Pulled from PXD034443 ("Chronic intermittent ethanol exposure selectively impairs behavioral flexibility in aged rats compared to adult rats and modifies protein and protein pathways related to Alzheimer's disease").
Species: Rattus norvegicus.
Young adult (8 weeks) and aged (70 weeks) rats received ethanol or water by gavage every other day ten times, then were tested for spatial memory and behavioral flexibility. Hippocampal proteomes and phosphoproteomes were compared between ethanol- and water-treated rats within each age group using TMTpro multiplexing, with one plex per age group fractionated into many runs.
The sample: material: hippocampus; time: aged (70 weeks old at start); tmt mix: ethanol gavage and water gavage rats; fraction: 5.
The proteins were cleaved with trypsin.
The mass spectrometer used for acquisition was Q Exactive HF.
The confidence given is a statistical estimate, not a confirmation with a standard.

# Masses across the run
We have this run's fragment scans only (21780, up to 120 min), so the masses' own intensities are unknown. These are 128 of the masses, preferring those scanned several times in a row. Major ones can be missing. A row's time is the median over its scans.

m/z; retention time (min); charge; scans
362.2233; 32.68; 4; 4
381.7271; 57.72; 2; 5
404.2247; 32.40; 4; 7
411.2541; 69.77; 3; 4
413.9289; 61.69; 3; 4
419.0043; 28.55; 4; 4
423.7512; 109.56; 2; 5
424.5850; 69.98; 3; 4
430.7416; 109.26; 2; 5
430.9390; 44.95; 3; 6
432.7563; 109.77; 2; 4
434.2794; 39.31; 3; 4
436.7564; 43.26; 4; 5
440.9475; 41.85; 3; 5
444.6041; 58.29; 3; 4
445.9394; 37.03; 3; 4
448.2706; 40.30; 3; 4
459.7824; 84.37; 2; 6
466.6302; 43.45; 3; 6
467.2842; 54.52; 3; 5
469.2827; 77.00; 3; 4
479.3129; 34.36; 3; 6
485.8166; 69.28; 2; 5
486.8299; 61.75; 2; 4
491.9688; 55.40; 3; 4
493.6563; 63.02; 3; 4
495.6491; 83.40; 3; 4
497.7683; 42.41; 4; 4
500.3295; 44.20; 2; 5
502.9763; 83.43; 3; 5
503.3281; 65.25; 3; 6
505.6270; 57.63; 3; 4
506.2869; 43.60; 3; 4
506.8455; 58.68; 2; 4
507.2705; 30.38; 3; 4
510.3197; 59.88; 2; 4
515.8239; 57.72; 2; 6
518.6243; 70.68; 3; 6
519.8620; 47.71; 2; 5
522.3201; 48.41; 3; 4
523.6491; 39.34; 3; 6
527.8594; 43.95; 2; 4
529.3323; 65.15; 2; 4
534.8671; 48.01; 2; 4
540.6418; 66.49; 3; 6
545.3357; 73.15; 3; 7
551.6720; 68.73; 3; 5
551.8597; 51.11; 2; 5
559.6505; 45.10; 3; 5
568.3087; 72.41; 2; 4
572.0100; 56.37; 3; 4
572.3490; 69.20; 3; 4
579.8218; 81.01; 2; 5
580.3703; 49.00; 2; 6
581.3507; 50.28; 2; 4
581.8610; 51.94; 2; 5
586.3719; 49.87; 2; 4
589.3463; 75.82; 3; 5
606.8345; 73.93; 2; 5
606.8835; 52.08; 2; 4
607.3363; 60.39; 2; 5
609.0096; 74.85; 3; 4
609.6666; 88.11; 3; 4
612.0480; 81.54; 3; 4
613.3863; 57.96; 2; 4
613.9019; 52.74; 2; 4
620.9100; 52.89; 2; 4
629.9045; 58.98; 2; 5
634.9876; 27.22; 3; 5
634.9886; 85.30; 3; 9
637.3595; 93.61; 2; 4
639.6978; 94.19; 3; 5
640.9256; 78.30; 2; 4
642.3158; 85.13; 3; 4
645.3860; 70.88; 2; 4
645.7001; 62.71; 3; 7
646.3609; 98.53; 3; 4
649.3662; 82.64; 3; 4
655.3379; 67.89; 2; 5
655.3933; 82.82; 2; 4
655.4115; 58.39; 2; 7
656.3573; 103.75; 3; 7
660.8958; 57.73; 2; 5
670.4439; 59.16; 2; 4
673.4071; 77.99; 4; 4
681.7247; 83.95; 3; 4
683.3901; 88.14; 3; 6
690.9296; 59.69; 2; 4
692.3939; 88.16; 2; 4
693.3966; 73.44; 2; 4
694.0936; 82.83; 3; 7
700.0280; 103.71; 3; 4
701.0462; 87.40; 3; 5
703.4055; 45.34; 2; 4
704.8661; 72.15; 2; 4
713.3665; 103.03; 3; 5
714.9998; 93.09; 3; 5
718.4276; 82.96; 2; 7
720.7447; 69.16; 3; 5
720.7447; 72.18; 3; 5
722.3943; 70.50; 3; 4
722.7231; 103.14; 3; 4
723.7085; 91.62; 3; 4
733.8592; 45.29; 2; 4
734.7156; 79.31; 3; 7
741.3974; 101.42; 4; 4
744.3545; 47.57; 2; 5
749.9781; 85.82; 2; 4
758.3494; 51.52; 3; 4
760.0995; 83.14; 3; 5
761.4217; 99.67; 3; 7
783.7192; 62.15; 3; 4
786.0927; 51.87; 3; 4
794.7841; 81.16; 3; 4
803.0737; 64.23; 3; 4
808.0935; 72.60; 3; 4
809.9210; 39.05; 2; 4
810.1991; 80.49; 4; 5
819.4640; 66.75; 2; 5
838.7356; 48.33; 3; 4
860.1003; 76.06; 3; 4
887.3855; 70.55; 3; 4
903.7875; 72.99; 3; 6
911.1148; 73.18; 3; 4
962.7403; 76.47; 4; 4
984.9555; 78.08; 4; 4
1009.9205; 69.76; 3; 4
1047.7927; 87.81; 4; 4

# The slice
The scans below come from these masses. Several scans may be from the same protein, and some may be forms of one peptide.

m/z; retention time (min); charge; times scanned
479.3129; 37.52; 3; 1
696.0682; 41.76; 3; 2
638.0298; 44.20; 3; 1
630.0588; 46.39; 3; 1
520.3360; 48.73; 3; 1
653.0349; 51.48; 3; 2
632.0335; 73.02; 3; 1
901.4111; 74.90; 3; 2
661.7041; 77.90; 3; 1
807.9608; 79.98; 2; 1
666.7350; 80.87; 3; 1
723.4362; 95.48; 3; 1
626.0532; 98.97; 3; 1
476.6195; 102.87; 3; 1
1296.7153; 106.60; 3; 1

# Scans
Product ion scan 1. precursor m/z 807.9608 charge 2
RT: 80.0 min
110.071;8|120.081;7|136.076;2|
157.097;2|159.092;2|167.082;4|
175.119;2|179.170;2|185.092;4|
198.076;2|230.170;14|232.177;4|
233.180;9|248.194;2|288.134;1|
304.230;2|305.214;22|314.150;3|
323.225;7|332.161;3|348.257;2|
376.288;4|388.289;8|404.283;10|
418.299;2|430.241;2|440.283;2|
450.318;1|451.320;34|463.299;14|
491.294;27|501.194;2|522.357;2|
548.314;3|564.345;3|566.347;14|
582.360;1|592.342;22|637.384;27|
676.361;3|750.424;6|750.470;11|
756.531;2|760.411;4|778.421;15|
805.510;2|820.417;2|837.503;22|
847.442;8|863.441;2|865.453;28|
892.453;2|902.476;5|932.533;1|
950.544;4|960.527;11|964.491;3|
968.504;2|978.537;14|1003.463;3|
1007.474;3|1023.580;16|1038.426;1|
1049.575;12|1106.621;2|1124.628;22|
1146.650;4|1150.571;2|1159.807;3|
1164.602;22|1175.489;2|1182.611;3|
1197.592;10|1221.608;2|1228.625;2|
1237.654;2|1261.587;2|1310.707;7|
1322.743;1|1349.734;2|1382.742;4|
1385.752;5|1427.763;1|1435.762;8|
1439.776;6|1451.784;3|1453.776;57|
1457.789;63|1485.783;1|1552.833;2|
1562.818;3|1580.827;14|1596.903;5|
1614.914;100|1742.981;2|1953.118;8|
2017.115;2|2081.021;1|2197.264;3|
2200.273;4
Top candidate: [TMTpro]-WTWSIADK[TMTpro]
Probability correct: 0.99
Runners-up: none
Source protein: Elongation of very long chain fatty acids protein 4 (Elovl4, A6I1R8)
Peak annotations: 451.32 y1, 566.35 y2, 637.38 y3, 750.47 y4, 837.50 y5, 1023.58 y6, 1124.63 y7, 491.29 b1, 592.34 b2, 778.42 b3, 865.45 b4, 978.54 b5, 1049.58 b6, 1164.60 b7, 1106.62 y7-H2O, 760.41 b3-H2O, 847.44 b4-H2O, 960.53 b5-H2O, 463.30 a1, 564.35 a2, 750.42 a3, 950.54 a5, 1614.91 precursor, 159.09 W immonium, 305.21 whole tag

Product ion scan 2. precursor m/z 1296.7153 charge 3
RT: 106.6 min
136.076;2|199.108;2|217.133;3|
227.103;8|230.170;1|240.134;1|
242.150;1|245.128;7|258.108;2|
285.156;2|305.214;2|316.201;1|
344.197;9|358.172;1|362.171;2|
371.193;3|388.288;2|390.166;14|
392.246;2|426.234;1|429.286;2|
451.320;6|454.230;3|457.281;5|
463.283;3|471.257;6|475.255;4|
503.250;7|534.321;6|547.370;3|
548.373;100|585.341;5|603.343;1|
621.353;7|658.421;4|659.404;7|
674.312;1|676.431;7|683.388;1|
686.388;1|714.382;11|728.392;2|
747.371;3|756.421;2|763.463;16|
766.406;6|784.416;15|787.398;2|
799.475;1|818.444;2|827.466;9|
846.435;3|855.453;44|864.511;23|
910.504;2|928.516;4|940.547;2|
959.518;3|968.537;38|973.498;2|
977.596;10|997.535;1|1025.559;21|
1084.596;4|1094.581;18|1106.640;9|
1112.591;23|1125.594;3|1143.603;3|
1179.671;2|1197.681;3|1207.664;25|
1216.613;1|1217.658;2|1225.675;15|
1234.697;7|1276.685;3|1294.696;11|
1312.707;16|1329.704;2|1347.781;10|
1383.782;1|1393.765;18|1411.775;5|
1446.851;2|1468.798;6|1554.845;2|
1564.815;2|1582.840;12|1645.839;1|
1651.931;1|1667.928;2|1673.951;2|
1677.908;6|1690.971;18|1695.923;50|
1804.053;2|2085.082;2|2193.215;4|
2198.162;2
Top candidate: [TMTpro]-SAASYALGSISVGNLPEYLPFVLQEITSQPK[TMTpro]
Probability correct: 0.99
Runners-up: none
Source protein: Cullin-associated NEDD8-dissociated protein 1 (Cand1, P97536)
Peak annotations: 451.32 y1, 548.37 y2, 676.43 y3, 763.46 y4, 864.51 y5, 977.60 y6, 1106.64 y7, 1234.70 y8, 1347.78 y9, 1446.85 y10, 1690.97 y12, 1804.05 y13, 2193.22 y16, 1677.91 y28++, 392.25 b1, 463.28 b2, 534.32 b3, 621.35 b4, 784.42 b5, 855.45 b6, 968.54 b7, 1025.56 b8, 1112.59 b9, 1225.68 b10, 1312.71 b11, 1411.78 b12, 1468.80 b13, 1582.84 b14, 1695.92 b15, 2085.08 b18, 2198.16 b19, 658.42 y3-H2O, 659.40 y3-NH3, 1673.95 y12-NH3, 603.34 b4-H2O, 766.41 b5-H2O, 1094.58 b9-H2O, 1207.66 b10-H2O, 1294.70 b11-H2O, 1393.77 b12-H2O, 756.42 a5, 940.55 a7, 1084.60 a9, 1197.68 a10, 1383.78 a12, 1554.85 a14, 1667.93 a15, 199.11 int(PE-CO), 217.13 int(PF-CO), 227.10 int(PE), 242.15 int(LQ), 245.13 int(PF), 258.11 int(QE), 285.16 int(GNL), 344.20 int(PFV), 358.17 int(SVGN), 371.19 int(LQE), 390.17 int(PEY), 454.23 int(NLPE), 457.28 int(LPFV), 503.25 int(LPEY), 585.34 int(PFVLQ), 714.38 int(PFVLQE), 747.37 int(PEYLPF), 136.08 Y immonium, 305.21 whole tag

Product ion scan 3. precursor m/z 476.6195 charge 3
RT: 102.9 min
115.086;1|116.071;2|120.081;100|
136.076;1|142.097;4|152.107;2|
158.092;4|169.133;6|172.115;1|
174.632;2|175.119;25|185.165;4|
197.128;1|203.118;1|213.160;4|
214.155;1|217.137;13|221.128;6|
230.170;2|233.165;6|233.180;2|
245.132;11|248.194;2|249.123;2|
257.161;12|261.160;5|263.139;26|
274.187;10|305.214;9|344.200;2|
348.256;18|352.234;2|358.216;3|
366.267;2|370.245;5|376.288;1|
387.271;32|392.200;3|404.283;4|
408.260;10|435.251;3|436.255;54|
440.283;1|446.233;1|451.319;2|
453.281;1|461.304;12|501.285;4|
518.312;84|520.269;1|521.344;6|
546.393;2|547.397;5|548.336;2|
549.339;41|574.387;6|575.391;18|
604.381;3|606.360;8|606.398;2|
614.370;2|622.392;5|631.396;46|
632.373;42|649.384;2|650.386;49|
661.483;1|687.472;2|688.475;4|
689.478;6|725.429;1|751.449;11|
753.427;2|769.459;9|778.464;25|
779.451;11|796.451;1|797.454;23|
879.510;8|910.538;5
Top candidate: [TMTpro]-MLTFLMLVR
Probability correct: 0.99
Runners-up: none
Source protein: Cullin-associated NEDD8-dissociated protein 1 (Cand1, P97536)
Peak annotations: 175.12 y1, 274.19 y2, 387.27 y3, 518.31 y4, 631.40 y5, 778.46 y6, 879.51 y7, 436.26 b1, 549.34 b2, 650.39 b3, 797.45 b4, 910.54 b5, 158.09 y1-NH3, 257.16 y2-NH3, 370.25 y3-NH3, 501.29 y4-NH3, 614.37 y5-NH3, 632.37 b3-H2O, 779.45 b4-H2O, 408.26 a1, 521.34 a2, 622.39 a3, 769.46 a4, 185.17 int(LV-CO), 213.16 int(LV), 217.14 int(LM-CO), 221.13 int(TF-CO), 233.17 int(FL-CO), 245.13 int(LM), 249.12 int(TF), 261.16 int(FL), 344.20 int(MLV), 358.22 int(LML), 392.20 int(FLM), 120.08 F immonium, 305.21 whole tag

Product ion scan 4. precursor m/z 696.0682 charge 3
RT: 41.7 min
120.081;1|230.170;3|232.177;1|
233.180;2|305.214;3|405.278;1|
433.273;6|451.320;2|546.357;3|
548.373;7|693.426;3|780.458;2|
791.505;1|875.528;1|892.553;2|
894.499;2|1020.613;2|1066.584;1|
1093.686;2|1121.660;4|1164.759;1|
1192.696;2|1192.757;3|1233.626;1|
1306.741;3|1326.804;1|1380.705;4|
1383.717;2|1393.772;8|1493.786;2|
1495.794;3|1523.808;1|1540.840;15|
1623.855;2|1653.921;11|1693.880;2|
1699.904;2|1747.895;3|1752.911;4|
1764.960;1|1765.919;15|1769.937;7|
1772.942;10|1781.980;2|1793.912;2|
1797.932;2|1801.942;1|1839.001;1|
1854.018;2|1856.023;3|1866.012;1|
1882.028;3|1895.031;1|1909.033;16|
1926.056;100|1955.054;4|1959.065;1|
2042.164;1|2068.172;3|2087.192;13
Top candidate: [TMTpro]-QIFSNATQTSRPK[TMTpro]
Probability correct: 0.99
Runners-up: none
Source protein: NACHT and WD repeat domain containing 2 (Nwd2, A0A0G2JZT1)
Peak annotations: 451.32 y1, 548.37 y2, 791.51 y4, 892.55 y5, 1020.61 y6, 1121.66 y7, 1192.70 y8, 1306.74 y9, 1393.77 y10, 1540.84 y11, 1653.92 y12, 433.27 b1, 546.36 b2, 693.43 b3, 780.46 b4, 894.50 b5, 1066.58 b7, 875.53 y5-NH3, 1523.81 y11-NH3, 405.28 a1, 120.08 F immonium, 305.21 whole tag

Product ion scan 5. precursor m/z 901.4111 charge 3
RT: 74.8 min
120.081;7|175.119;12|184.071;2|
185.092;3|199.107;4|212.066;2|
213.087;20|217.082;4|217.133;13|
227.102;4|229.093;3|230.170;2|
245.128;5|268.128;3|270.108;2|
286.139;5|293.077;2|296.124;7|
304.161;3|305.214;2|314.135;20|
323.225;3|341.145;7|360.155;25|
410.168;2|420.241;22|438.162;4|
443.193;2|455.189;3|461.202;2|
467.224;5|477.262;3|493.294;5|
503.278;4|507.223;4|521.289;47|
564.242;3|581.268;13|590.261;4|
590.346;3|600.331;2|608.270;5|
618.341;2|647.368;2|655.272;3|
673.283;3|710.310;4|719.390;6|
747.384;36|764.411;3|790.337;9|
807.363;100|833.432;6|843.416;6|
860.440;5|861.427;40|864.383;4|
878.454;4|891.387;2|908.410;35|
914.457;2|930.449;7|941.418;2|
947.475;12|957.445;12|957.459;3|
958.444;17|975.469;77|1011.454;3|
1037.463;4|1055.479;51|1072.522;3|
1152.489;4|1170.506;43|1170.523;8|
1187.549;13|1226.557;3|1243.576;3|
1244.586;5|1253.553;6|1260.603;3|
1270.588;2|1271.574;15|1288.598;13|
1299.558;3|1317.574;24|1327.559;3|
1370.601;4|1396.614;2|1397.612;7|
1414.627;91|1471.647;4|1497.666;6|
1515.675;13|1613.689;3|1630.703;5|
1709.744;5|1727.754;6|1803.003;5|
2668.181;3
Top candidate: [TMTpro]-DTPENNPDTPFDFTPENYER
Probability correct: 0.99
Runners-up: none
Source protein: NADH dehydrogenase [ubiquinone] flavoprotein 2, mitochondrial (Ndufv2, P19234)
Peak annotations: 175.12 y1, 304.16 y2, 467.22 y3, 581.27 y4, 710.31 y5, 807.36 y6, 908.41 y7, 1055.48 y8, 1170.51 y9, 1317.57 y10, 1414.63 y11, 1515.68 y12, 1630.70 y13, 1727.75 y14, 864.38 y14++, 420.24 b1, 521.29 b2, 618.34 b3, 747.38 b4, 861.43 b5, 975.47 b6, 1072.52 b7, 1187.55 b8, 1288.60 b9, 564.24 y4-NH3, 790.34 y6-NH3, 891.39 y7-NH3, 1037.46 y8-H2O, 1152.49 y9-H2O, 1299.56 y10-H2O, 1396.61 y11-H2O, 1397.61 y11-NH3, 1497.67 y12-H2O, 1613.69 y13-NH3, 1709.74 y14-H2O, 503.28 b2-H2O, 600.33 b3-H2O, 843.42 b5-H2O, 957.46 b6-H2O, 958.44 b6-NH3, 1170.52 b8-NH3, 1270.59 b9-H2O, 1271.57 b9-NH3, 493.29 a2, 590.35 a3, 719.39 a4, 833.43 a5, 947.48 a6, 1260.60 a9, 185.09 int(PD-CO), 199.11 int(TP), 213.09 int(PD), 217.08 int(DT), 217.13 int(PF-CO), 227.10 int(PE), 229.09 int(NN), 245.13 int(PF), 296.12 int(PDT-H2O), 314.14 int(PDT), 341.15 int(PEN), 360.16 int(PFD), 410.17 int(FDF), 455.19 int(PENN), 461.20 int(DTPF), 507.22 int(PFDF), 608.27 int(PFDFT), 673.28 int(PDTPFD), 120.08 F immonium, 305.21 whole tag

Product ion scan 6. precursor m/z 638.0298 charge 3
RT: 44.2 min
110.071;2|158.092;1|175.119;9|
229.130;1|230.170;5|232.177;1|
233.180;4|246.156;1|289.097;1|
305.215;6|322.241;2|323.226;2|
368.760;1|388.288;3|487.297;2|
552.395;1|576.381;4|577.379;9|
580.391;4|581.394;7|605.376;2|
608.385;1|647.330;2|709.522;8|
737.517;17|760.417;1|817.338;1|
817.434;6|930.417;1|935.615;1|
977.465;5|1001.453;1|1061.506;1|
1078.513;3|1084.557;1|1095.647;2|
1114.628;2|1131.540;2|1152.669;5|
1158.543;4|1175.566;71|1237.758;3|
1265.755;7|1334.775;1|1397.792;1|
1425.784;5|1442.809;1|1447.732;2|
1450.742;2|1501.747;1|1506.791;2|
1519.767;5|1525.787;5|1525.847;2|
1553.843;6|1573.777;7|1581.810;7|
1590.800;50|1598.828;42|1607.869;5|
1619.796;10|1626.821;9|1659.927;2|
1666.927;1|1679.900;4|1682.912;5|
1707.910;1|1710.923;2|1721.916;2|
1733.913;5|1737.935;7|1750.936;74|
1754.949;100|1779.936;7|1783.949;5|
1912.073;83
Top candidate: [TMTpro]-K[TMTpro]PTC[Carbamidomethyl]GLC[Carbamidomethyl]QLAR
Probability correct: 0.99
Runners-up: none
Source protein: Diacylglycerol lipase-alpha (Dagla, Q5YLM1)
Peak annotations: 175.12 y1, 246.16 y2, 487.30 y4, 647.33 y5, 760.42 y6, 817.43 y7, 977.47 y8, 1078.51 y9, 1175.57 y10, 737.52 b1, 935.62 b3, 1095.65 b4, 1152.67 b5, 1265.76 b6, 1425.78 b7, 1553.84 b8, 1666.93 b9, 158.09 y1-NH3, 229.13 y2-NH3, 1158.54 y10-NH3, 709.52 a1, 1237.76 a6, 1397.79 a7, 1525.85 a8, 1912.07 precursor, 305.22 whole tag

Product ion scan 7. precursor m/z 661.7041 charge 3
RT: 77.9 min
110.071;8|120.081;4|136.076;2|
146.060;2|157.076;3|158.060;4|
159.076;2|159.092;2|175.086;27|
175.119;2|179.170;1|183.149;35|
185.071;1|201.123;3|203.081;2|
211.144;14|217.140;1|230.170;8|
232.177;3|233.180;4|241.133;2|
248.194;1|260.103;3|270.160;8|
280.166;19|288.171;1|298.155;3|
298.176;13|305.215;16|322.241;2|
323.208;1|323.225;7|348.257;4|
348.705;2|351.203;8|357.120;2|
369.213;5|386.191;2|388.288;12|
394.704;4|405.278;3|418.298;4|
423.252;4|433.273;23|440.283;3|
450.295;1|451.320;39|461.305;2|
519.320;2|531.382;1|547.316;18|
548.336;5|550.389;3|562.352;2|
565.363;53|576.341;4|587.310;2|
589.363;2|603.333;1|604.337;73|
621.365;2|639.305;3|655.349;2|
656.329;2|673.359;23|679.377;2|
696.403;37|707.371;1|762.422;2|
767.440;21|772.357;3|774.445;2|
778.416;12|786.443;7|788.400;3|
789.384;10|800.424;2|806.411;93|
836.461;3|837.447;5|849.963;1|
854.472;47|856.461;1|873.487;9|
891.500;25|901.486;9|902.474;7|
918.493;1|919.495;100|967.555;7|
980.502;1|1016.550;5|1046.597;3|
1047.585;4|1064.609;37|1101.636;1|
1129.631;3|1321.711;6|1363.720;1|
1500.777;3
Top candidate: [TMTpro]-QNGW[Oxidation]LPISAMNK[TMTpro]
Probability correct: 0.90
Runners-up: none
Source protein: NADH dehydrogenase [ubiquinone] flavoprotein 2, mitochondrial (Ndufv2, P19234)
Peak annotations: 451.32 y1, 565.36 y2, 696.40 y3, 348.71 y3++, 767.44 y4, 854.47 y5, 967.56 y6, 1064.61 y7, 433.27 b1, 547.32 b2, 604.34 b3, 806.41 b4, 919.50 b5, 1016.55 b6, 1129.63 b7, 548.34 y2-NH3, 679.38 y3-NH3, 836.46 y5-H2O, 837.45 y5-NH3, 1046.60 y7-H2O, 1047.59 y7-NH3, 587.31 b3-NH3, 788.40 b4-H2O, 789.38 b4-NH3, 901.49 b5-H2O, 902.47 b5-NH3, 405.28 a1, 519.32 a2, 576.34 a3, 778.42 a4, 891.50 a5, 1101.64 a7, 159.08 int(SA), 183.15 int(LP-CO), 201.12 int(IS), 211.14 int(LP), 260.10 int(GW[Oxidation]), 280.17 int(PIS-H2O), 298.18 int(PIS), 369.21 int(PISA), 159.09 W immonium, 305.22 whole tag

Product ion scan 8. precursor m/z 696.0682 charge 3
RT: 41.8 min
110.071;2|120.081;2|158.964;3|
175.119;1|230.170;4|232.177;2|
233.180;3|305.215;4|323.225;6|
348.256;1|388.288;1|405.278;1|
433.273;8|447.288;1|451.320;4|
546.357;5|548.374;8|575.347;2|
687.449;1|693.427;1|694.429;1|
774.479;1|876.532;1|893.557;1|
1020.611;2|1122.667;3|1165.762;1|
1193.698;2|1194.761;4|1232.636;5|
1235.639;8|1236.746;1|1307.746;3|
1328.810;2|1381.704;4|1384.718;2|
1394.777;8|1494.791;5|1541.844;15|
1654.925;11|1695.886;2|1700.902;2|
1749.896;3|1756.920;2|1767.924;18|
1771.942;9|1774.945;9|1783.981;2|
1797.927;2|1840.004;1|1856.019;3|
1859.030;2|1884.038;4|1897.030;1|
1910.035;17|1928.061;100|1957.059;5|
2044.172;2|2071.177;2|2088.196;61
The same precursor as scan 4 and at about the same time. Recurring here: scan 4's b1, b2, b3, y1, y2 and y6.
Top candidate: [TMTpro]-QIFSNATQTSRPK[TMTpro]
Probability correct: 0.90
Runners-up: none
Source protein: NACHT and WD repeat domain containing 2 (Nwd2, A0A0G2JZT1)
Peak annotations: 451.32 y1, 548.37 y2, 1020.61 y6, 433.27 b1, 546.36 b2, 693.43 b3, 687.45 y3-NH3, 774.48 y4-NH3, 405.28 a1, 120.08 F immonium, 305.22 whole tag

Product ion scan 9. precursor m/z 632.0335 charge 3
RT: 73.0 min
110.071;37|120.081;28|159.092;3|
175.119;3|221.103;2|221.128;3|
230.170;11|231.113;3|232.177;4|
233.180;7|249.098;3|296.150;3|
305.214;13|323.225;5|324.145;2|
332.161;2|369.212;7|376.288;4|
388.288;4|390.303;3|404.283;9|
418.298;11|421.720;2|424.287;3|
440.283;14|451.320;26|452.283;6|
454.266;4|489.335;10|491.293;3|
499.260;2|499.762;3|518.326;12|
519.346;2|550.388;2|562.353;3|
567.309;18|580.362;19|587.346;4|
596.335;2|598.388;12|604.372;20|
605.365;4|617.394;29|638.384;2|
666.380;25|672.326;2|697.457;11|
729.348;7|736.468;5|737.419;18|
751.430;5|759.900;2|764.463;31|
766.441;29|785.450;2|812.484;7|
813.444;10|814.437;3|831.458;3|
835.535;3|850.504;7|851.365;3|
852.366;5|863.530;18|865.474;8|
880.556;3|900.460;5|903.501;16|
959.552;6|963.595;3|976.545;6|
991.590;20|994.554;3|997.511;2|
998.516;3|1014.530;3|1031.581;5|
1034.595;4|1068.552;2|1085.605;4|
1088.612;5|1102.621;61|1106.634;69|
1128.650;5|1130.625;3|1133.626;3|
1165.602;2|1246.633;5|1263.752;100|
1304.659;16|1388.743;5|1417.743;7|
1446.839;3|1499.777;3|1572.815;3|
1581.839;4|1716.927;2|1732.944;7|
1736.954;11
Top candidate: [TMTpro]-LAQFVQHWEK[TMTpro]
Probability correct: 0.99
Runners-up: none
Source protein: Spectrin alpha chain, erythrocytic 1 (Spta1, D4A678)
Peak annotations: 451.32 y1, 580.36 y2, 766.44 y3, 903.50 y4, 1130.63 y6, 418.30 b1, 489.34 b2, 617.39 b3, 764.46 b4, 863.53 b5, 991.59 b6, 1128.65 b7, 562.35 y2-H2O, 1014.53 y5-NH3, 390.30 a1, 736.47 a4, 835.54 a5, 963.60 a6, 110.07 H immonium, 120.08 F immonium, 159.09 W immonium, 305.21 whole tag

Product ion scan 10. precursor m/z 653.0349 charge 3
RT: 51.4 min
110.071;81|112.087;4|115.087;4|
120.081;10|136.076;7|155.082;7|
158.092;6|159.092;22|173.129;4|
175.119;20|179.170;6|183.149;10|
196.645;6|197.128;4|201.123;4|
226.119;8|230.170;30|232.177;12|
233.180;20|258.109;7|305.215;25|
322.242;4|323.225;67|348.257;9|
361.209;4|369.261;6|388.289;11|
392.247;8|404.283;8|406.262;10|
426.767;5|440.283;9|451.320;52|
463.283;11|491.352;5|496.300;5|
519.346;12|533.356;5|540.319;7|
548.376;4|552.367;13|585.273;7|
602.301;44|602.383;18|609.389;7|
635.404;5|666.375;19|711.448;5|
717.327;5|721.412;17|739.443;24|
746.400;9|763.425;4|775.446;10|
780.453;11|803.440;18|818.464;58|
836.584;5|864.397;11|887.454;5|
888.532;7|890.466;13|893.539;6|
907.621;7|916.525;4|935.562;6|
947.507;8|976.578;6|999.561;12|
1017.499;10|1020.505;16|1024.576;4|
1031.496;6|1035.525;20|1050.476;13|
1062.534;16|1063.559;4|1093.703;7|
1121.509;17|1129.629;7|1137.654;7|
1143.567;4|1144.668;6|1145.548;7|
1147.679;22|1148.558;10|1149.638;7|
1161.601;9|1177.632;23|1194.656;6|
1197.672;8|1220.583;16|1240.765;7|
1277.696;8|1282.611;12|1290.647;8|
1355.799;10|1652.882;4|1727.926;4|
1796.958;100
Top candidate: [TMTpro]-K[TMTpro]VAWFDQQNGR
Probability correct: 0.99
Runners-up: none
Source protein: H1.10 linker histone (H1f10, D3ZIX4)
Peak annotations: 175.12 y1, 602.30 y5, 717.33 y6, 864.40 y7, 1050.48 y8, 1121.51 y9, 1220.58 y10, 369.26 b1++, 836.58 b2, 907.62 b3, 1093.70 b4, 1240.77 b5, 1355.80 b6, 158.09 y1-NH3, 585.27 y5-NH3, 112.09 R-NH3 immonium, 120.08 F immonium, 159.09 W immonium, 305.22 whole tag

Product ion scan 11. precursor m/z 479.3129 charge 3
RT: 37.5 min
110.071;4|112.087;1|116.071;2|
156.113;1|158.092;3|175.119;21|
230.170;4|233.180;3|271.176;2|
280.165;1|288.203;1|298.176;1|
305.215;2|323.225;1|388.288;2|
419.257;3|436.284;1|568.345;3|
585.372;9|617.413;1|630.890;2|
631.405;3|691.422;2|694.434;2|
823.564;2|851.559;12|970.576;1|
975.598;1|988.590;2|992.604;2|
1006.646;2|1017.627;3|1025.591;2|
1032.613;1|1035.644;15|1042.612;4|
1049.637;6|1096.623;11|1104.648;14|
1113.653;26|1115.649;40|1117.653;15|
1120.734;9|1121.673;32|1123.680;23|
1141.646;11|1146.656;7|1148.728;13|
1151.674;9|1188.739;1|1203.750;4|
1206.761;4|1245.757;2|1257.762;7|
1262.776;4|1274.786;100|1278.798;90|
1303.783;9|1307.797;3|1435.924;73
Top candidate: [TMTpro]-NK[TMTpro]PSLIR
Probability correct: 0.75
Runners-up: none
Source protein: Cullin-associated NEDD8-dissociated protein 1 (Cand1, P97536), if the peptide is right
Peak annotations: 175.12 y1, 288.20 y2, 585.37 y5, 419.26 b1, 851.56 b2, 1035.64 b4, 1148.73 b5, 631.41 b6++, 158.09 y1-NH3, 271.18 y2-NH3, 568.35 y5-NH3, 1017.63 b4-H2O, 823.56 a2, 1120.73 a5, 1435.92 precursor, 112.09 R-NH3 immonium, 305.22 whole tag

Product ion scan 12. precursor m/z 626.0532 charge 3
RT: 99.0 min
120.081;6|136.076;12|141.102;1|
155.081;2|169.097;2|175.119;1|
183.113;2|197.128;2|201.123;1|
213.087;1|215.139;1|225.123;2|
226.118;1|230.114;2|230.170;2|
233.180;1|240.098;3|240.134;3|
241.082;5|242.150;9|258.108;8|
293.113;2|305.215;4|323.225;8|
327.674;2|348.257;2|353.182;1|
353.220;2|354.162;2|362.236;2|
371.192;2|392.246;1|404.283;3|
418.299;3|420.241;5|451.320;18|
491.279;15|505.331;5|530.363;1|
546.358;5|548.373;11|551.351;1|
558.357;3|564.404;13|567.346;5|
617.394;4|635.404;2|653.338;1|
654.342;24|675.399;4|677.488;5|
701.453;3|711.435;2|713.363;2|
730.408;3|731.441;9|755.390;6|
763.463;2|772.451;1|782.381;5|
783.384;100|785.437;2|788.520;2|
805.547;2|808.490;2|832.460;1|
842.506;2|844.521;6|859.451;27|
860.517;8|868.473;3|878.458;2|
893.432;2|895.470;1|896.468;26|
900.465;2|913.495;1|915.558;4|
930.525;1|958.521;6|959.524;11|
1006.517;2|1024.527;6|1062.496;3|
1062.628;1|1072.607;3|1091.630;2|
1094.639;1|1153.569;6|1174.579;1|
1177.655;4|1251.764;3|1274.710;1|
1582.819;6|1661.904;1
Top candidate: [TMTpro]-VYYEVIQLIK[TMTpro]
Probability correct: 0.99
Runners-up: none
Source protein: Nonsense-mediated mRNA decay factor (Smg5, E9PU03)
Peak annotations: 451.32 y1, 564.40 y2, 677.49 y3, 805.55 y4, 404.28 b1, 567.35 b2, 730.41 b3, 859.45 b4, 958.52 b5, 788.52 y4-NH3, 930.53 a5, 136.08 Y immonium, 305.22 whole tag

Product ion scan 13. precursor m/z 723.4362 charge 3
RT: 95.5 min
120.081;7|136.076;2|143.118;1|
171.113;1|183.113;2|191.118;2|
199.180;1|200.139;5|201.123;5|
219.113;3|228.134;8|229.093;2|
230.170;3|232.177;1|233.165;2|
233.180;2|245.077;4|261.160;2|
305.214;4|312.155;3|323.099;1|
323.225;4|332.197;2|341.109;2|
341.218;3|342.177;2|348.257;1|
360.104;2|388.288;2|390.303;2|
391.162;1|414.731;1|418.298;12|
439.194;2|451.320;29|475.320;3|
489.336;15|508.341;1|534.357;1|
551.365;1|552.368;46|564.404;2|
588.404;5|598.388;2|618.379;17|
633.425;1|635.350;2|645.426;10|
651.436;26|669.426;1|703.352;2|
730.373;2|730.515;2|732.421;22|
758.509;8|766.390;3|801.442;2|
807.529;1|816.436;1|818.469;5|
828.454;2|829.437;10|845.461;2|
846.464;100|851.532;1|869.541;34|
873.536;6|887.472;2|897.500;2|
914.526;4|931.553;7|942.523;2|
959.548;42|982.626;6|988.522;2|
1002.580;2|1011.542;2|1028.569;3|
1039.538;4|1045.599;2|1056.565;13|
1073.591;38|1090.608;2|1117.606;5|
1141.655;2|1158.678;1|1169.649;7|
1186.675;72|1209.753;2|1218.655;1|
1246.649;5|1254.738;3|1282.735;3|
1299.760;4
Top candidate: [TMTpro]-LAENNINLIFAVTK[TMTpro]
Probability correct: 0.99
Runners-up: none
Source protein: Integrin beta (rCG_52552, A6IRK0)
Peak annotations: 451.32 y1, 552.37 y2, 651.44 y3, 869.54 y5, 982.63 y6, 1209.75 y8, 418.30 b1, 489.34 b2, 618.38 b3, 732.42 b4, 846.46 b5, 959.55 b6, 1073.59 b7, 1186.68 b8, 1299.76 b9, 534.36 y2-H2O, 633.43 y3-H2O, 851.53 y5-H2O, 828.45 b5-H2O, 829.44 b5-NH3, 942.52 b6-NH3, 1056.57 b7-NH3, 1169.65 b8-NH3, 1282.74 b9-NH3, 390.30 a1, 818.47 a5, 931.55 a6, 1045.60 a7, 1158.68 a8, 143.12 int(AV-CO), 171.11 int(AV), 183.11 int(VT-H2O), 191.12 int(FA-CO), 200.14 int(NI-CO), 201.12 int(VT), 219.11 int(FA), 228.13 int(NI), 229.09 int(NN), 233.17 int(IF-CO), 261.16 int(IF), 332.20 int(IFA), 341.22 int(INL), 342.18 int(NNI), 120.08 F immonium, 305.21 whole tag

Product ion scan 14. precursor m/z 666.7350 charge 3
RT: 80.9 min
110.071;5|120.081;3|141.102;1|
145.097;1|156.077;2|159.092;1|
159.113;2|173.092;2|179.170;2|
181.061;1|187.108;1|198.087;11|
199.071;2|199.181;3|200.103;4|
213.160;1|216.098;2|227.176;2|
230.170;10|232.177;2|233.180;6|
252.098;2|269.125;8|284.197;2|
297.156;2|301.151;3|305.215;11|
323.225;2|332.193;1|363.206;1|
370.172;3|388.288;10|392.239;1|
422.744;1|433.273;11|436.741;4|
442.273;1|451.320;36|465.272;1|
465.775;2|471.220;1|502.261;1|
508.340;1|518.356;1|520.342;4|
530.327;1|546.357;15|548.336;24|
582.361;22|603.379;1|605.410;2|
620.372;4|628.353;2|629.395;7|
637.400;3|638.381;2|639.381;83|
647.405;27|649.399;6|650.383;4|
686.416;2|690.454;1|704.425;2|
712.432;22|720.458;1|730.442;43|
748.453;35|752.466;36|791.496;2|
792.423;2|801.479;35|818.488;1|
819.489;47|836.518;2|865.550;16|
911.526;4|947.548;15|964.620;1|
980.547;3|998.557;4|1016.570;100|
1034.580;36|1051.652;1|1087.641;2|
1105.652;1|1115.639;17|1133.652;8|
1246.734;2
Top candidate: [TMTpro]-QITTAQSVILGMK[TMTpro]
Probability correct: 0.99
Runners-up: none
Source protein: NACHT and WD repeat domain containing 2 (Nwd2, A0A0G2JZT1)
Peak annotations: 451.32 y1, 582.36 y2, 639.38 y3, 752.47 y4, 865.55 y5, 964.62 y6, 1051.65 y7, 433.27 b1, 546.36 b2, 647.41 b3, 748.45 b4, 819.49 b5, 947.55 b6, 1034.58 b7, 1133.65 b8, 1246.73 b9, 629.40 b3-H2O, 730.44 b4-H2O, 801.48 b5-H2O, 1016.57 b7-H2O, 1115.64 b8-H2O, 720.46 a4, 791.50 a5, 1105.65 a8, 145.10 int(TA-CO), 159.11 int(SV-CO), 173.09 int(TA), 187.11 int(SV), 198.09 int(QS-H2O), 199.18 int(IL-CO), 200.10 int(AQ), 213.16 int(VI), 216.10 int(QS), 227.18 int(IL), 284.20 int(ILG), 301.15 int(TAQ), 305.22 whole tag

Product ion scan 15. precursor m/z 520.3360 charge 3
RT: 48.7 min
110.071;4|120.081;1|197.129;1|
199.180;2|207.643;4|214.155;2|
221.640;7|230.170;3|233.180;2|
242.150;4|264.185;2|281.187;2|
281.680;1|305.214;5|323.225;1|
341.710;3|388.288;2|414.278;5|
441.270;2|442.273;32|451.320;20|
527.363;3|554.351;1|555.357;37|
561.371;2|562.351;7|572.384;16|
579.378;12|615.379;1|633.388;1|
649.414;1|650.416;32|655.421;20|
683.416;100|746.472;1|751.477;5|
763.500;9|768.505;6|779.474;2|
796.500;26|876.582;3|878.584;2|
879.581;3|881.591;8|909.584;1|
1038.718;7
Top candidate: [TMTpro]-HLQLIAQK[TMTpro]
Probability correct: 0.99
Runners-up: none
Source protein: NACHT and WD repeat domain containing 2 (Nwd2, A0A0G2JZT1)
Peak annotations: 451.32 y1, 579.38 y2, 650.42 y3, 763.50 y4, 876.58 y5, 442.27 b1, 221.64 b1++, 555.36 b2, 683.42 b3, 796.50 b4, 909.58 b5, 561.37 y2-H2O, 562.35 y2-NH3, 281.68 y2-NH3++, 633.39 y3-NH3, 746.47 y4-NH3, 779.47 b4-NH3, 414.28 a1, 527.36 a2, 655.42 a3, 768.51 a4, 881.59 a5, 214.16 int(LQ-CO), 242.15 int(LQ), 110.07 H immonium, 305.21 whole tag

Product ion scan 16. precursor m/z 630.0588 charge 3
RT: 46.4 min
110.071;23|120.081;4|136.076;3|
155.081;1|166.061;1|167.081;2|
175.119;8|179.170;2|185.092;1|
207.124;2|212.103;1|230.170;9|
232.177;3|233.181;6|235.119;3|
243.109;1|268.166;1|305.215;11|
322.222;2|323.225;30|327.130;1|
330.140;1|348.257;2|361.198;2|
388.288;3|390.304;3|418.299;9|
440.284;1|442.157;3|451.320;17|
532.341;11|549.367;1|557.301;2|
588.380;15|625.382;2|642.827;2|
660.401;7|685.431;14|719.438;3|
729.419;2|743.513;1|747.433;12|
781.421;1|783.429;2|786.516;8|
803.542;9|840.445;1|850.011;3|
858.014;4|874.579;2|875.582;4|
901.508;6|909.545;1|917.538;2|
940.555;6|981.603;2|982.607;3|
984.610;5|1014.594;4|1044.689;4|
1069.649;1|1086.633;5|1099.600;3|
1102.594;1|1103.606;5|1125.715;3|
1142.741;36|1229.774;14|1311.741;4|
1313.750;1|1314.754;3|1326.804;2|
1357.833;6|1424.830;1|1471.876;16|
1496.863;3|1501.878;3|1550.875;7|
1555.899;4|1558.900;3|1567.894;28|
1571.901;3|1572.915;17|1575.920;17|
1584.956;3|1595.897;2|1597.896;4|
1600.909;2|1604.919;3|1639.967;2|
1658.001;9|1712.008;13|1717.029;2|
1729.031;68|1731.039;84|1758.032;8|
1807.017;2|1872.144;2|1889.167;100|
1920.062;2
Top candidate: [TMTpro]-LNQSPGLAPVK[TMTpro]R
Probability correct: 0.90
Runners-up: none
Source protein: Activity-dependent neuroprotector homeobox protein (Adnp, Q9JKL8)
Peak annotations: 175.12 y1, 803.54 y4, 874.58 y5, 1044.69 y7, 418.30 b1, 532.34 b2, 660.40 b3, 747.43 b4, 901.51 b6, 1014.59 b7, 786.52 y4-NH3, 729.42 b4-H2O, 390.30 a1, 719.44 a4, 305.22 whole tag

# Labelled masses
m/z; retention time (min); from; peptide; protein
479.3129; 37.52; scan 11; [TMTpro]-NK[TMTpro]PSLIR (uncertain); Cand1, if the peptide is right
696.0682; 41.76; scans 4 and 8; [TMTpro]-QIFSNATQTSRPK[TMTpro]; Nwd2
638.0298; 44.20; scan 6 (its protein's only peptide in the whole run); [TMTpro]-K[TMTpro]PTC[Carbamidomethyl]GLC[Carbamidomethyl]QLAR; Dagla (rests on one peptide)
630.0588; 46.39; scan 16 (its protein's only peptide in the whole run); [TMTpro]-LNQSPGLAPVK[TMTpro]R; Adnp (rests on one peptide)
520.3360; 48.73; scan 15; [TMTpro]-HLQLIAQK[TMTpro]; Nwd2
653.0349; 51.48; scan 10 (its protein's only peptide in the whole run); [TMTpro]-K[TMTpro]VAWFDQQNGR; H1f10 (rests on one peptide)
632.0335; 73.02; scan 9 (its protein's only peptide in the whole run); [TMTpro]-LAQFVQHWEK[TMTpro]; Spta1 (rests on one peptide)
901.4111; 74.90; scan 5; [TMTpro]-DTPENNPDTPFDFTPENYER; Ndufv2
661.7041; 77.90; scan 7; [TMTpro]-QNGW[Oxidation]LPISAMNK[TMTpro]; Ndufv2
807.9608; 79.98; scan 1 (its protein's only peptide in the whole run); [TMTpro]-WTWSIADK[TMTpro]; Elovl4 (rests on one peptide)
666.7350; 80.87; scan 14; [TMTpro]-QITTAQSVILGMK[TMTpro]; Nwd2
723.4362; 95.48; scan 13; [TMTpro]-LAENNINLIFAVTK[TMTpro]; Integrin beta (A6IRK0)
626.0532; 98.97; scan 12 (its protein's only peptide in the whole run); [TMTpro]-VYYEVIQLIK[TMTpro]; Smg5 (rests on one peptide)
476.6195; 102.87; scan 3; [TMTpro]-MLTFLMLVR; Cand1
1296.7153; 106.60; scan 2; [TMTpro]-SAASYALGSISVGNLPEYLPFVLQEITSQPK[TMTpro]; Cand1

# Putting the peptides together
- Scans 2 and 3: 2 peptides of Cullin-associated NEDD8-dissociated protein 1 (Cand1, P97536). These scans cover residues 874-904 and 1121-1129 of its 1230 residues. Scan 11 may belong here too.
- Scans 4, 8, 14 and 15: 3 peptides of NACHT and WD repeat domain containing 2 (Nwd2, A0A0G2JZT1). These scans cover residues 748-755, 1016-1028 and 1676-1688 of its 1754 residues.
- Scans 5 and 7: 2 peptides of NADH dehydrogenase [ubiquinone] flavoprotein 2, mitochondrial (Ndufv2, P19234). These scans cover residues 42-61 and 88-99 of its 248 residues.